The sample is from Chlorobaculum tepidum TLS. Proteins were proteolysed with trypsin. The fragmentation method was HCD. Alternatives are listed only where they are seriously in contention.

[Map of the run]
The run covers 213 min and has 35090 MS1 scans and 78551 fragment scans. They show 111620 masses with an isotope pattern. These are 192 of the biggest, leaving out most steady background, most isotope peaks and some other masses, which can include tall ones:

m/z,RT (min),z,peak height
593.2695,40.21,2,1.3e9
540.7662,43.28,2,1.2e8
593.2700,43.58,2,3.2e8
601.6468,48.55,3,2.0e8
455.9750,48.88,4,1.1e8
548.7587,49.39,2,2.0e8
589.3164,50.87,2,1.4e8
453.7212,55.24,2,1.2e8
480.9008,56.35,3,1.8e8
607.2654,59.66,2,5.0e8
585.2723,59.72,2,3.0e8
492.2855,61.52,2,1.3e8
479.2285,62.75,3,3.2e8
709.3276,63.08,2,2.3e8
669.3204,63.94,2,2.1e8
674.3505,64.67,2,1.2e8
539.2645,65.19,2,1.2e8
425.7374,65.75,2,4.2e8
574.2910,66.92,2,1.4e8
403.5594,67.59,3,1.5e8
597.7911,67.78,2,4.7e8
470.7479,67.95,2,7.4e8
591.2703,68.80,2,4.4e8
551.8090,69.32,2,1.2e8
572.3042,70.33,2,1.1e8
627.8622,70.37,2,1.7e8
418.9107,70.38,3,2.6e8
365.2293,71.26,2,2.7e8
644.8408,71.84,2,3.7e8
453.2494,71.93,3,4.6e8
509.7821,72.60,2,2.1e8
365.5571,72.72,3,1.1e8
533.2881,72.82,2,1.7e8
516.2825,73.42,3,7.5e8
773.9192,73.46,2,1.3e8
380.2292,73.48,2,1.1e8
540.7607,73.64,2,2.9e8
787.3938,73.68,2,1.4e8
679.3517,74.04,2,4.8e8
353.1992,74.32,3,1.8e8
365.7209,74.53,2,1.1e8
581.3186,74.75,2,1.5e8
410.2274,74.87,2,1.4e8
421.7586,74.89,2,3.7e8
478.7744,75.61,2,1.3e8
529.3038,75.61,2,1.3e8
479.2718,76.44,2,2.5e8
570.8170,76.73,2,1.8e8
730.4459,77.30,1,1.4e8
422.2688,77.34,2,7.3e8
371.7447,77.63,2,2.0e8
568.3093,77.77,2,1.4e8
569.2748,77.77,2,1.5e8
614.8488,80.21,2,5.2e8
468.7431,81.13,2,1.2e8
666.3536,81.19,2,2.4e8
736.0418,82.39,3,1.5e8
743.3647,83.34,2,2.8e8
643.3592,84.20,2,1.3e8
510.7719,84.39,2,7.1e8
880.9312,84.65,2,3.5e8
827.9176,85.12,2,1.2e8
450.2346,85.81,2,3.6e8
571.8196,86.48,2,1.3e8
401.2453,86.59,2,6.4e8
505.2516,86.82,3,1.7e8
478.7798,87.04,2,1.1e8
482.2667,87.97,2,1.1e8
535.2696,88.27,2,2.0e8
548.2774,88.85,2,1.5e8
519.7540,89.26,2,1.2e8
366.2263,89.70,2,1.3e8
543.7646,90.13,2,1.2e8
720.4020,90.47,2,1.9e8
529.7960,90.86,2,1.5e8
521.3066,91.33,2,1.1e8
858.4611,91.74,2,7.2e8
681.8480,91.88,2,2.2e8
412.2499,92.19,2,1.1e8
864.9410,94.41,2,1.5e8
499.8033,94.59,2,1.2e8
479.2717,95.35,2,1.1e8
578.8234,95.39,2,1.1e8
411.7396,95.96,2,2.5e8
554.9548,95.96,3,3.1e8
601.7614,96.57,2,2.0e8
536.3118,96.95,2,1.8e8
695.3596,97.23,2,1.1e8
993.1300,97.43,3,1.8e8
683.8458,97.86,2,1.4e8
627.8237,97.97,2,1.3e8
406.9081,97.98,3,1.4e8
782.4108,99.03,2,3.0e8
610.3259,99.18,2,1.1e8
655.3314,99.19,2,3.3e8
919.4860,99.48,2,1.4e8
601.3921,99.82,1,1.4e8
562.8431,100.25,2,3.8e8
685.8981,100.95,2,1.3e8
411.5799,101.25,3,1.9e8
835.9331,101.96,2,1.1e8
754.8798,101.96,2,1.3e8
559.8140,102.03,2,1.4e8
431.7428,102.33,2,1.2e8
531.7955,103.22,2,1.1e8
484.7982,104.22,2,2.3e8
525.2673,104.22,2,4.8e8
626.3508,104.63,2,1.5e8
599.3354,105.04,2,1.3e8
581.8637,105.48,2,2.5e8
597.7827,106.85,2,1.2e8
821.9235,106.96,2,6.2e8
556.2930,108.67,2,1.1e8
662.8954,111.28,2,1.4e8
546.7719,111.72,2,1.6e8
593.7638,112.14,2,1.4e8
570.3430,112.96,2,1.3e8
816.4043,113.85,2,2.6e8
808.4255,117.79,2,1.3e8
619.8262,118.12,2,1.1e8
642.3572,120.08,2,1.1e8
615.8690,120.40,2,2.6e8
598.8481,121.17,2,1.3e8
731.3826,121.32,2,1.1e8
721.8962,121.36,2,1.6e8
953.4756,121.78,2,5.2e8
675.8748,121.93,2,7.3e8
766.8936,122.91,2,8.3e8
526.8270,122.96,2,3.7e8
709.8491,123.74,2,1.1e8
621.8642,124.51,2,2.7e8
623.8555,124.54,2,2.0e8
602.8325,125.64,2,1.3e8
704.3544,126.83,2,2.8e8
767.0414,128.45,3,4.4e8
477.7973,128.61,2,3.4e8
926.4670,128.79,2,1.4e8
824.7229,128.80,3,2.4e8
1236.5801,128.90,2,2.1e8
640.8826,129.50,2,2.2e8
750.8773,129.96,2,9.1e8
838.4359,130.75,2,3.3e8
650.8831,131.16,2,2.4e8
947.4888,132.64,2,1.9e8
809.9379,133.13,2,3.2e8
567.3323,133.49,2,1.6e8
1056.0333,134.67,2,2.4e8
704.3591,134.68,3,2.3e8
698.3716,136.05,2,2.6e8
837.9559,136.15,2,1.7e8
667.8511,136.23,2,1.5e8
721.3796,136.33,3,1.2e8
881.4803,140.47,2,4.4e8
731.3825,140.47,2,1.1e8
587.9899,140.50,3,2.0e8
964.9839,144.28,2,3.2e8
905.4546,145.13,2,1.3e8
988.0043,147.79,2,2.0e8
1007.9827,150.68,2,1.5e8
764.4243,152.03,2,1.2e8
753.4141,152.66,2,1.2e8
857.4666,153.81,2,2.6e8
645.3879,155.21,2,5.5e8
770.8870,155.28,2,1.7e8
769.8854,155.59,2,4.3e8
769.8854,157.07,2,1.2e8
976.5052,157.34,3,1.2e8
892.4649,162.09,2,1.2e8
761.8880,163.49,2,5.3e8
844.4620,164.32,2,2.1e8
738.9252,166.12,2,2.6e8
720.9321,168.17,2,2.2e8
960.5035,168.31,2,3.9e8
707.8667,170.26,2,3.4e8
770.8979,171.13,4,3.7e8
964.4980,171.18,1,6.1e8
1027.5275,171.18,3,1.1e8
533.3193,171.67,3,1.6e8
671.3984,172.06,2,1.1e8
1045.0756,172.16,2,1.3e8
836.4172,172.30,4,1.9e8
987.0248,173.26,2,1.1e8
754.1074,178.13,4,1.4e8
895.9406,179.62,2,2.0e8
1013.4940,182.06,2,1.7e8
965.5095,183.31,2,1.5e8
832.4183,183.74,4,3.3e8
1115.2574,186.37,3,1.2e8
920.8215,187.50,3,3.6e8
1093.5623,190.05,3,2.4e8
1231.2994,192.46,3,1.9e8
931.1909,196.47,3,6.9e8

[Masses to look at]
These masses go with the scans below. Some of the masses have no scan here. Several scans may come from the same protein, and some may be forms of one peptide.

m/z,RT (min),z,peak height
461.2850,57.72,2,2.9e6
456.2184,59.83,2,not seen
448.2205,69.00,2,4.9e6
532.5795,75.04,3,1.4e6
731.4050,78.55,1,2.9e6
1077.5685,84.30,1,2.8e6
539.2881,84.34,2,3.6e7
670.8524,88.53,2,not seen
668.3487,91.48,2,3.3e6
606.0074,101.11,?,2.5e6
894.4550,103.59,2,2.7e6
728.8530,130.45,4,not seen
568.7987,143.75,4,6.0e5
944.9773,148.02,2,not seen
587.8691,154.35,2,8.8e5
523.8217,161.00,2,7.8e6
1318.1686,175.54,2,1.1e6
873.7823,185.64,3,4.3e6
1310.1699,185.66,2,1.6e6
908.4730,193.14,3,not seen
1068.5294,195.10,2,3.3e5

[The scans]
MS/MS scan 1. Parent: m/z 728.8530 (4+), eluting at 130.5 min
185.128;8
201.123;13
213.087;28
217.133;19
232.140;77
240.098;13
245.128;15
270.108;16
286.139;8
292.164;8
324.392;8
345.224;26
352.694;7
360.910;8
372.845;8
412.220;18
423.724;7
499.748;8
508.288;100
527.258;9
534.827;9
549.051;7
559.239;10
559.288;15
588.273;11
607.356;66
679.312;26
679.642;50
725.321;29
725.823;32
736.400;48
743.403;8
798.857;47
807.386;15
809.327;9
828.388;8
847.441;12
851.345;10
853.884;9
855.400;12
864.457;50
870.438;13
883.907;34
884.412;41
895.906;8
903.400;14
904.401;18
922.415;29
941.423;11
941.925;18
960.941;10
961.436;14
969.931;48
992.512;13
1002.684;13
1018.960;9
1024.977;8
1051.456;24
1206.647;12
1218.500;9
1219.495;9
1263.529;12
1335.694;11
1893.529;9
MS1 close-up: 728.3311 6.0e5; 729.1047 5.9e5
Annotated peaks:
- y2 +GR, 232.140
- y3 +L, 345.224
- y4 +Y, 508.288
- y5 +V, 607.356
- y6 +E, 736.400
- y7 +Q, 864.457
- y8 +Q, 992.512
- y10 +TI, 1206.647
- y11 +E, 1335.694
- b2 +LS, 201.123
- b7, 807.386
- b8 +D, 922.415
- b9 +E, 1051.456
- b11 +PD, 1263.529
- b14^2+ +WKE, 853.884
- b15^2+ +T, 904.401
- b16^2+ +I, 960.941
- b17^2+ +Q, 1024.977
- y7-18^2+, 423.724
- int. PD, 213.087
- int. YK, 292.164
- int. PDWK, 527.258
- b16^2+ iso1, 961.436
Match: LSYKDEADEPDWKETIQQEVYLGR
Confidence: confident, 99%

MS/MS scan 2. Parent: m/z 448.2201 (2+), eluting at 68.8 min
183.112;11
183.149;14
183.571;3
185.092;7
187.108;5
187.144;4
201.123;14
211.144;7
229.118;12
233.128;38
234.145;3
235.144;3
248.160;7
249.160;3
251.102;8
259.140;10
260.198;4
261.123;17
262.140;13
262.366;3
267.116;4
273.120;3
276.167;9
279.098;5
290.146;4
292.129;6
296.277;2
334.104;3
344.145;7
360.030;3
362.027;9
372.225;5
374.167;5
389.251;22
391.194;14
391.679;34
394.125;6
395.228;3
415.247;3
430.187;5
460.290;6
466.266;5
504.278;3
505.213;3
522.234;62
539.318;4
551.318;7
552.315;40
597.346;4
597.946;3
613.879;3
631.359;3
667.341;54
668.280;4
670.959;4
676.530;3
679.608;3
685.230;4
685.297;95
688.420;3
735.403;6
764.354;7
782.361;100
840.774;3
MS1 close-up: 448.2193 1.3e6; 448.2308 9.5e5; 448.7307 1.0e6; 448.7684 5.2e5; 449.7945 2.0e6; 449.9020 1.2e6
Annotated peaks:
- y2 +DR, 290.146
- y3 +T, 391.194
- y4 +M, 522.234
- y5 +Y, 685.297
- y6^2+ +P, 391.679
- b2 +IP, 211.144
- y2-17, 273.120
- y3-17, 374.167
- y4-17, 505.213
- a2, 183.149
- int. PY-28, 233.128
- int. PY, 261.123
Match: IPYMTDR
Confidence: confident, 99%

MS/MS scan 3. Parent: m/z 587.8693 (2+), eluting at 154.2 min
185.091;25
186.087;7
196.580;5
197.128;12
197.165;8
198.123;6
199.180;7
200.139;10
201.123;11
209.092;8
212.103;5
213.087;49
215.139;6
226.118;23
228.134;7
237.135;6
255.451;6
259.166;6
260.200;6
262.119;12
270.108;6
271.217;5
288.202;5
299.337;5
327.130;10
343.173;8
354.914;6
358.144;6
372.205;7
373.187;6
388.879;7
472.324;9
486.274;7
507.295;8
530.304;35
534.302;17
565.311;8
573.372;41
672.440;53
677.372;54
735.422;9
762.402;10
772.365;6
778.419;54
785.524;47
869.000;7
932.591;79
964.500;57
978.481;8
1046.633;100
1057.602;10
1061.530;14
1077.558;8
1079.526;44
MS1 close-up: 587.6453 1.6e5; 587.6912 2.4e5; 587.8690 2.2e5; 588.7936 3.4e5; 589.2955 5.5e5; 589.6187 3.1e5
Annotated peaks:
- y2 +LR, 288.202
- y4 +AL, 472.324
- y5 +T, 573.372
- y6 +V, 672.440
- y7 +L, 785.524
- y8 +F, 932.591
- y9 +N, 1046.633
- b2-17, 226.118
- b3-18, 372.205
- b3-17, 373.187
- b4-17, 486.274
Match: KNFLVTALLR
Confidence: confident, 99%

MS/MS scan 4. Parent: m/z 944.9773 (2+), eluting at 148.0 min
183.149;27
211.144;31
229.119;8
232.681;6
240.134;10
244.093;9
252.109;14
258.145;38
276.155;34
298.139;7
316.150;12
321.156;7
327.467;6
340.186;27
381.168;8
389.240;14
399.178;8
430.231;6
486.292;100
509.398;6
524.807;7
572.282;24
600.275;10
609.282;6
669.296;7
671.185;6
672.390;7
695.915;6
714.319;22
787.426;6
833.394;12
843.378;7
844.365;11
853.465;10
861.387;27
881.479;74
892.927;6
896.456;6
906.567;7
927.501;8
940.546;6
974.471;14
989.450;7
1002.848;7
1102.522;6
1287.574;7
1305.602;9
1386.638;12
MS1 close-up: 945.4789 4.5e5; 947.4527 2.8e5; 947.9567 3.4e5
Annotated peaks:
- y2 +EK, 276.155
- y3 +L, 389.240
- y4 +P, 486.292
- y6 +SV, 672.390
- y7 +D, 787.426
- b2 +LD, 229.119
- b3 +S, 316.150
- b5 +FH, 600.275
- b6 +N, 714.319
- b7 +F, 861.387
- b8 +I, 974.471
- b9 +Q, 1102.522
- b10^2+ +D, 609.282
- y2-18, 258.145
- b3-18, 298.139
- b7-18, 843.378
- b7-17, 844.365
- b11-17, 1287.574
- b12-17, 1386.638
- a5, 572.282
- a7, 833.394
- int. PL-28, 183.149
- int. PL, 211.144
- int. QD, 244.093
- int. HN, 252.109
- int. PLE, 340.186
- int. FHN, 399.178
Match: LDSFHNFIQDSVPLEK
Confidence: confident, 99%

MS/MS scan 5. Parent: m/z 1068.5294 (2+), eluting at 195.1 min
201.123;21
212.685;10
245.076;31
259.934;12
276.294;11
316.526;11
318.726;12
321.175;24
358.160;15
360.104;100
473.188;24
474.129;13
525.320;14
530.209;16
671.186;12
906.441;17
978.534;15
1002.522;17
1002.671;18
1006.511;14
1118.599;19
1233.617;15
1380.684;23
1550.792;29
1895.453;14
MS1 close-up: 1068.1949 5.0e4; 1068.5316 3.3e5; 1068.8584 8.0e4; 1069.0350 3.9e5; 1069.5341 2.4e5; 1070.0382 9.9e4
Annotated peaks:
- y3 +SSK, 321.175
- y8, 906.441
- y10 +LV, 1118.599
- y11 +D, 1233.617
- y12 +F, 1380.684
- y14 +GL, 1550.792
- b2 +DE, 245.076
- b3 +D, 360.104
- b4 +I, 473.188
- int. EDI, 358.160
Match: DEDILGLFDLVEEVEVSSK
Confidence: confident, 99%

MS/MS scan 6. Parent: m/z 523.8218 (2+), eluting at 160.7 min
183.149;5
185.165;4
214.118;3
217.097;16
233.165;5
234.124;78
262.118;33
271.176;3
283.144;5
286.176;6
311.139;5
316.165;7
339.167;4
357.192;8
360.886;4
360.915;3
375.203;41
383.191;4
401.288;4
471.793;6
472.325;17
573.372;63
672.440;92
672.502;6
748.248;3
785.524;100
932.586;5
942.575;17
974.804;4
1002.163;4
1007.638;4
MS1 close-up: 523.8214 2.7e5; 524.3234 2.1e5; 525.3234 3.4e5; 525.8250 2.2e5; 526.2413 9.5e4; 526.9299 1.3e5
Compared with scan 3, the neutral mass is about 128.09 Da lighter. The peaks in common include that scan's y4, y5, y6, y7 and y8.
Annotated peaks:
- y3 +LLR, 401.288
- y4 +A, 472.325
- y5 +T, 573.372
- y6 +V, 672.440
- y7 +L, 785.524
- y8 +F, 932.586
- b2 +NF, 262.118
- b3 +L, 375.203
- y2-17, 271.176
- b3-18, 357.192
- a2, 234.124
- int. TAL, 286.176
Match: NFLVTALLR
Confidence: confident, 99%

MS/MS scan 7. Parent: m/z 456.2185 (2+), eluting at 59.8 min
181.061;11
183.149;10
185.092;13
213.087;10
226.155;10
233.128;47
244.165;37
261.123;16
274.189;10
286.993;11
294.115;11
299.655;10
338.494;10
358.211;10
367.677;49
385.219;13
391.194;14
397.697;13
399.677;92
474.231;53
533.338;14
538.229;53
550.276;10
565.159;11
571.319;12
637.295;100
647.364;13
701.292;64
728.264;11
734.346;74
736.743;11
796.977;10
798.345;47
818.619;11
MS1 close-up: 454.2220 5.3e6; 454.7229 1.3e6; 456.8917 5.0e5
Relative to scan 2, the neutral mass is about 16.00 Da heavier. The peaks in common include scan 2's y3. Moved by the same mass, divided by the ion's charge: that scan's y4 to 538.229, y5 to 701.292, y6^2+ to 399.677.
Annotated peaks:
- y3 +TDR, 391.194
- y4 +M(ox), 538.229
- y5 +Y, 701.292
- y6 +P, 798.345
- y6^2+, 399.677
- y4-64, 474.231
- y5-64, 637.295
- y6-64, 734.346
- y6-64^2+, 367.677
- a2, 183.149
Match: IPYM(ox)TDR
Confidence: confident, 99%

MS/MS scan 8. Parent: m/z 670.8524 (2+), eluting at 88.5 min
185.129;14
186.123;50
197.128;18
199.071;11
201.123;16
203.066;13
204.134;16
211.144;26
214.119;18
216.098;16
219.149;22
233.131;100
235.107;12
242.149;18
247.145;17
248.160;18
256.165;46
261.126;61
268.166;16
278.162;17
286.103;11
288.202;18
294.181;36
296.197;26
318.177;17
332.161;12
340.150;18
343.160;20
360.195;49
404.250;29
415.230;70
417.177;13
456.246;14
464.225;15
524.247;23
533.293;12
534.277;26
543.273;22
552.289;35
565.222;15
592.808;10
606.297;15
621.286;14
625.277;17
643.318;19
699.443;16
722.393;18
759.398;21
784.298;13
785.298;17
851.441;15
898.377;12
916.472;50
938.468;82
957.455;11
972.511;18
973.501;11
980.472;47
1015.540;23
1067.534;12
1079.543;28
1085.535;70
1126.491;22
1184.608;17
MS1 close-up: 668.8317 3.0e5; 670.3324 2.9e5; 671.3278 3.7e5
Annotated peaks:
- y2 +GK, 204.134
- y3 +N, 318.177
- y4 +P, 415.230
- y5 +H, 552.289
- y7 +AV, 722.393
- y8 +E, 851.441
- y9 +S, 938.468
- y10 +F, 1085.535
- y10^2+, 543.273
- y11 +V, 1184.608
- y11^2+, 592.808
- b3 +GVV, 256.165
- y2-18, 186.123
- y10-18, 1067.534
Match: GVVFSEAVHPNGK
Confidence: confident, 99%

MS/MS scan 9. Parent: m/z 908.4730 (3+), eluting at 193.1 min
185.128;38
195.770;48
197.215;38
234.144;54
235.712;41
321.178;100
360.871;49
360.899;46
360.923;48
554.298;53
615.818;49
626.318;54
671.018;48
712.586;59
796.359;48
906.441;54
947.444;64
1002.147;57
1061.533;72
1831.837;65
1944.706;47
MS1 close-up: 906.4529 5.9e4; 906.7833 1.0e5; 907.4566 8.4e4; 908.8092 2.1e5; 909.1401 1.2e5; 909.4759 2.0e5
Against scan 5, this peptide measures about 587.35 Da heavier. Shared peaks include scan 5's y3 and y8. Shifted by that mass: that scan's b3 to 947.444 (b9 here).
Annotated peaks:
- y2 +SK, 234.144
- y3 +S, 321.178
- y8, 906.441
- b2 +AI, 185.128
- b9, 947.444
- b12^2+ +ILG, 615.818
Match: AIGFAKDEDILGLFDLVEEVEVSSK
Confidence: fairly confident, 90%

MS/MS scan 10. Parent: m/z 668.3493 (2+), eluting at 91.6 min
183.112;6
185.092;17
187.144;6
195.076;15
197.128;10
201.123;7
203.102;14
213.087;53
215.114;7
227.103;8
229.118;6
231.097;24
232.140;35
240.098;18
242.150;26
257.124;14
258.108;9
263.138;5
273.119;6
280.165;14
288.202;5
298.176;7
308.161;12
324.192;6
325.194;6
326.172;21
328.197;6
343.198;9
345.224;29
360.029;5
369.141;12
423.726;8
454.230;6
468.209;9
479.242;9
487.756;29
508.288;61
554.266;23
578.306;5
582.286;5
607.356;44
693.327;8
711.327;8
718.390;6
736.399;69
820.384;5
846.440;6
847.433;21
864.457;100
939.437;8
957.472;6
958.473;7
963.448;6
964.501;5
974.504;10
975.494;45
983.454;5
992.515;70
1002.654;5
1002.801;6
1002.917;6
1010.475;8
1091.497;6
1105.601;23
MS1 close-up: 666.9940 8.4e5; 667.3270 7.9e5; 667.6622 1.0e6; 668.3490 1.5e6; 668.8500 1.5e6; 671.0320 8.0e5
Against scan 1, this peptide measures about 1576.70 Da lighter. Recurring here: scan 1's y2, y3, y4, y5, y6, y7 and y8.
Annotated peaks:
- y2 +GR, 232.140
- y3 +L, 345.224
- y4 +Y, 508.288
- y5 +V, 607.356
- y6 +E, 736.399
- y7 +Q, 864.457
- y8 +Q, 992.515
- y9 +I, 1105.601
- b2 +ET, 231.097
- y2-17, 215.114
- y3-17, 328.197
- y6-18, 718.390
- y7-18, 846.440
- y7-17, 847.433
- y7-18^2+, 423.726
- y8-18, 974.504
- y8-17, 975.494
- y8-18^2+, 487.756
- b2-18, 213.087
- b3-18, 326.172
- b4-18, 454.230
- b5-18, 582.286
- b6-18, 711.327
- a2, 203.102
- int. EV-28, 201.123
- int. EV, 229.118
- int. QE-18, 240.098
- int. IQ, 242.150
- int. QQ, 257.124
- int. QE, 258.108
- int. VY, 263.138
- int. TIQ, 343.198
Match: ETIQQEVYLGR
Confidence: confident, 99%

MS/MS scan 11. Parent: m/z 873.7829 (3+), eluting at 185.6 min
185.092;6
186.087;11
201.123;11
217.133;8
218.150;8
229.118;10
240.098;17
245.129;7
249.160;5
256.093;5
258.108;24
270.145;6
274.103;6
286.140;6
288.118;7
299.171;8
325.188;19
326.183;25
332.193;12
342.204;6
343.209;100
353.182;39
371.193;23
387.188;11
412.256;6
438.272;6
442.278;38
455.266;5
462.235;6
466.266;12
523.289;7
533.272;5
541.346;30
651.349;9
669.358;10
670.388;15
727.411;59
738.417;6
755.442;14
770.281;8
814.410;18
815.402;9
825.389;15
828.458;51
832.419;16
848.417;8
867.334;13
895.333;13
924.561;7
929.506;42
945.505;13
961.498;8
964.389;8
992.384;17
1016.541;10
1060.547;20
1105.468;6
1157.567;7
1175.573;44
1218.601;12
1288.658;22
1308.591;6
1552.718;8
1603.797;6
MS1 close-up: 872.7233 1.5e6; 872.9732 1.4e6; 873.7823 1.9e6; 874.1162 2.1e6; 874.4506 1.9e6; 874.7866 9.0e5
Annotated peaks:
- y3 +PAR, 343.209
- y4 +V, 442.278
- y5 +V, 541.346
- y6 +E, 670.388
- y7 +G, 727.411
- y8 +T, 828.458
- y9 +T, 929.506
- y10 +M, 1060.547
- y11 +D, 1175.573
- y12 +I, 1288.658
- y15 +SDI, 1603.797
- b2 +EQ, 258.108
- b3 +L, 371.193
- b6 +LGQ, 669.358
- b7 +Y, 832.419
- b8 +L, 945.505
- b9 +A, 1016.541
- b11 +SD, 1218.601
- y3-17, 326.183
- y11-18, 1157.567
- b2-18, 240.098
- b3-18, 353.182
- b4-18, 466.266
- b5-18, 523.289
- b6-18, 651.349
- b7-18, 814.410
- int. GQ, 186.087
- int. DI-28, 201.123
- int. DI, 229.118
- int. ASD-18, 256.093
- int. ASD, 274.103
- int. GEV, 286.140
- int. TGE, 288.118
- int. LGQ, 299.171
- int. DII, 342.204
- int. LASD, 387.188
- int. QLLG, 412.256
- int. LGQY, 462.235
Match: EQLLGQYLASDIIDMTTGEVVPAR
Confidence: confident, 99%

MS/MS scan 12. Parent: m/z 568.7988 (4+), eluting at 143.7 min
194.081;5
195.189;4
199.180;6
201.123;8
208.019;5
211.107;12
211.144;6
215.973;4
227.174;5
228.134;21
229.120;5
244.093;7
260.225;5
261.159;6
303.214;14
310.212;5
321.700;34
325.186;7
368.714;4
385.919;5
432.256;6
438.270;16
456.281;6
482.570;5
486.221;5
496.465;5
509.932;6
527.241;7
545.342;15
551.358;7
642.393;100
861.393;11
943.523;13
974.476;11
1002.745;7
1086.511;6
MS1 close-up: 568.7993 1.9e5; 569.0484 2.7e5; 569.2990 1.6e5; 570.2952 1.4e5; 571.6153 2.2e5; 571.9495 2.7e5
Annotated peaks:
- y2 +KR, 303.214
- y3 +E, 432.256
- y4 +L, 545.342
- y5 +P, 642.393
- y5^2+, 321.700
- y8 +DSV, 943.523
- b2 +VQ, 228.134
- b2-17, 211.107
- int. LD-28, 201.123
- int. PL, 211.144
- int. LD, 229.120
- int. QD, 244.093
- int. FI, 261.159
- int. VPL, 310.212
Match: VQLDSFHNFIQDSVPLEKR
Confidence: fairly confident, 90%

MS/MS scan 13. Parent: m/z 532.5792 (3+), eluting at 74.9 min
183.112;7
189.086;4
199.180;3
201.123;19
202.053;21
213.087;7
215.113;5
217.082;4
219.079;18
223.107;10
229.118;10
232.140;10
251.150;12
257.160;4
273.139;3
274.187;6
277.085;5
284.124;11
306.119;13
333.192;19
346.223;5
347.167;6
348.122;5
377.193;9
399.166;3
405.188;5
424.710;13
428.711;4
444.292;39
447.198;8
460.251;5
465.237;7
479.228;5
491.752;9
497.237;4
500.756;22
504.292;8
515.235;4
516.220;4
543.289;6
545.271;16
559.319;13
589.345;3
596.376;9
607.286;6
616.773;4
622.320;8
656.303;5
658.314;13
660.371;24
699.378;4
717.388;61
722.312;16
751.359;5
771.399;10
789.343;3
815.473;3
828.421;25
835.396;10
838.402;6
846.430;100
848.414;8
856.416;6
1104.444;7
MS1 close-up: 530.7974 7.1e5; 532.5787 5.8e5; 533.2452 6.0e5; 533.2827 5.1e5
Annotated peaks:
- y2 +WK, 333.192
- y4 +PD, 545.271
- y4^2+, 273.139
- y6 +DE, 789.343
- y9 +DEA, 1104.444
- y10^2+ +K, 616.773
- b2 +LS, 201.123
- y5-18, 656.303
- b2-18, 183.112
Match: LSYKDEADEPDWK
Confidence: fairly confident, 90%
Apparently also in the isolation window: EVIDM(ox)LDGR (2+, m/z 532.26): b2 229.118, y2 232.140, y3 347.167, y4 460.251, y5 607.286, y6 722.312, y7 835.396

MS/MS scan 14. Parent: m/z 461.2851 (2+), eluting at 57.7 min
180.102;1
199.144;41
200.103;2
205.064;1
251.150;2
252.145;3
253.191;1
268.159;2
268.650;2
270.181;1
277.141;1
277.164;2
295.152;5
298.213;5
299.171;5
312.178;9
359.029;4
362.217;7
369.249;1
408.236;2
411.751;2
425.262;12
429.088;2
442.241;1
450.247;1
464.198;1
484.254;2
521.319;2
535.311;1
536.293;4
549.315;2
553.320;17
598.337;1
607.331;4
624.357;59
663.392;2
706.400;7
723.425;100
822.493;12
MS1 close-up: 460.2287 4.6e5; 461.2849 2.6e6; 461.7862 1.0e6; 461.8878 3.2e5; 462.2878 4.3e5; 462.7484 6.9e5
Annotated peaks:
- y2 +HR, 312.178
- y3 +L, 425.262
- y4 +Q, 553.320
- y4^2+, 277.164
- y5 +A, 624.357
- y6 +V, 723.425
- y6^2+, 362.217
- y7 +V, 822.493
- y7^2+, 411.751
- b2 +VV, 199.144
- b3 +V, 298.213
- b4 +A, 369.249
- y2-17, 295.152
- y3-17, 408.236
- y4-18, 535.311
- y4-17, 536.293
- y4-17^2+, 268.650
- y5-17, 607.331
- y6-17, 706.400
- int. AQ, 200.103
- int. LH, 251.150
- int. VVA, 270.181
- int. VAQ, 299.171
- int. AQLH, 450.247
Match: VVVAQLHR
Confidence: confident, 99%

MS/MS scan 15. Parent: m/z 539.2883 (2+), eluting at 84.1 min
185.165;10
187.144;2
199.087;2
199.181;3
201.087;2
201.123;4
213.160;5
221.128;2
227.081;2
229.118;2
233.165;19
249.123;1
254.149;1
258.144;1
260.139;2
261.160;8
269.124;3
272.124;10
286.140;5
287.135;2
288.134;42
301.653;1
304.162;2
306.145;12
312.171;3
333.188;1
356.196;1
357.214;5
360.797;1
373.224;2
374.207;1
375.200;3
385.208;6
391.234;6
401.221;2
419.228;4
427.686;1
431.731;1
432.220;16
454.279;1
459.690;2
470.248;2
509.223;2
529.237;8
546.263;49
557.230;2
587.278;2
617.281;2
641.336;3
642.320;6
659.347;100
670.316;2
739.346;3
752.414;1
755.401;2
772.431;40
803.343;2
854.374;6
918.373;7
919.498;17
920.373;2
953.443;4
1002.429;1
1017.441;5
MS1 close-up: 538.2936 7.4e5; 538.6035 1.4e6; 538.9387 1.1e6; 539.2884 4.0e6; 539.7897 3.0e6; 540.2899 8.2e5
Annotated peaks:
- y2 +ER, 304.162
- y3 +A, 375.200
- y4 +G, 432.220
- y5 +N, 546.263
- y6 +I, 659.347
- y7 +I, 772.431
- y8 +F, 919.498
- b3 +GTF, 306.145
- b4 +I, 419.228
- y2-17, 287.135
- y5-17, 529.237
- y6-18, 641.336
- y6-17, 642.320
- y7-17, 755.401
- b3-18, 288.134
- b4-18, 401.221
- a4, 391.234
- int. AE, 201.087
- int. TF-28, 221.128
- int. FI-28, 233.165
- int. TF, 249.123
- int. FI, 261.160
- int. INGA, 356.196
Match: GTFIINGAER
Confidence: confident, 99%

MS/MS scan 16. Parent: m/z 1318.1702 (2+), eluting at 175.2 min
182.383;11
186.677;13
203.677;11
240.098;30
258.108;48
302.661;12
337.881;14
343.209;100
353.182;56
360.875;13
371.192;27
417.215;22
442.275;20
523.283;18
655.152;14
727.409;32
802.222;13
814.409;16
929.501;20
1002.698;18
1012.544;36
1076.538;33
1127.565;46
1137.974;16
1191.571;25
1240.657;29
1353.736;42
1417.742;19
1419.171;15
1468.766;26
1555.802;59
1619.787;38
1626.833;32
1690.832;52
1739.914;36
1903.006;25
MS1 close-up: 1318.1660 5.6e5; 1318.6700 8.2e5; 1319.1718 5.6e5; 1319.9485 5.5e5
Compared with scan 11, the neutral mass is about 16.00 Da heavier. Recurring here: scan 11's b2, b3, y3, y4, y7 and y9. Shifted by that mass: that scan's y10 to 1076.538, y11 to 1191.571, y15 to 1619.787.
Annotated peaks:
- y3 +PAR, 343.209
- y4 +V, 442.275
- y7 +GEV, 727.409
- y9 +TT, 929.501
- y10 +M(ox), 1076.538
- y11 +D, 1191.571
- y13 +II, 1417.742
- y15 +SD, 1619.787
- y16 +A, 1690.832
- b2 +EQ, 258.108
- b3 +L, 371.192
- y10-64, 1012.544
- y11-64, 1127.565
- y12-64, 1240.657
- y13-64, 1353.736
- y14-64, 1468.766
- y15-64, 1555.802
- y16-64, 1626.833
- y17-64, 1739.914
- b2-18, 240.098
- b3-18, 353.182
- b5-18, 523.283
- b7-18, 814.409
Match: EQLLGQYLASDIIDM(ox)TTGEVVPAR
Confidence: fairly confident, 90%

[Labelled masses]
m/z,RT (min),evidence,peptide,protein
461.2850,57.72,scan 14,VVVAQLHR,rpoB
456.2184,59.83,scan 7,IPYM(ox)TDR,rpoB
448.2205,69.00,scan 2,IPYMTDR,rpoB
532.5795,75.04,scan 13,LSYKDEADEPDWK,rpoB
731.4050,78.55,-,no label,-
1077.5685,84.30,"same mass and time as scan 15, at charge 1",GTFIINGAER,rpoB
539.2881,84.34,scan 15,GTFIINGAER,rpoB
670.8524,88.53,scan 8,GVVFSEAVHPNGK,rpoB
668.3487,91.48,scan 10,ETIQQEVYLGR,rpoB
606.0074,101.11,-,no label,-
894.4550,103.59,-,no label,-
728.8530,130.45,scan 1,LSYKDEADEPDWKETIQQEVYLGR,rpoB
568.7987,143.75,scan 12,VQLDSFHNFIQDSVPLEKR,rpoB
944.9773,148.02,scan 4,LDSFHNFIQDSVPLEK,rpoB
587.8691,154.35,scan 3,KNFLVTALLR,rpoB
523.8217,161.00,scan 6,NFLVTALLR,rpoB
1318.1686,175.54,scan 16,EQLLGQYLASDIIDM(ox)TTGEVVPAR,rpoB
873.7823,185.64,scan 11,EQLLGQYLASDIIDMTTGEVVPAR,rpoB
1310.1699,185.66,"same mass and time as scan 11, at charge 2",EQLLGQYLASDIIDMTTGEVVPAR,rpoB
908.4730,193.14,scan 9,AIGFAKDEDILGLFDLVEEVEVSSK,rpoB
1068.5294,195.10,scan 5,DEDILGLFDLVEEVEVSSK,rpoB

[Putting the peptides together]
- Scans 1, 2, 3, 4, 5, 6, 7, 8, 9, 10, 11, 12, 13, 14, 15 and 16: 14 peptides of DNA-directed RNA polymerase subunit beta (rpoB, Q8KG15). These scans cover residues 29-47, 105-153, 156-168, 201-235 and 240-263 of its 1303 residues.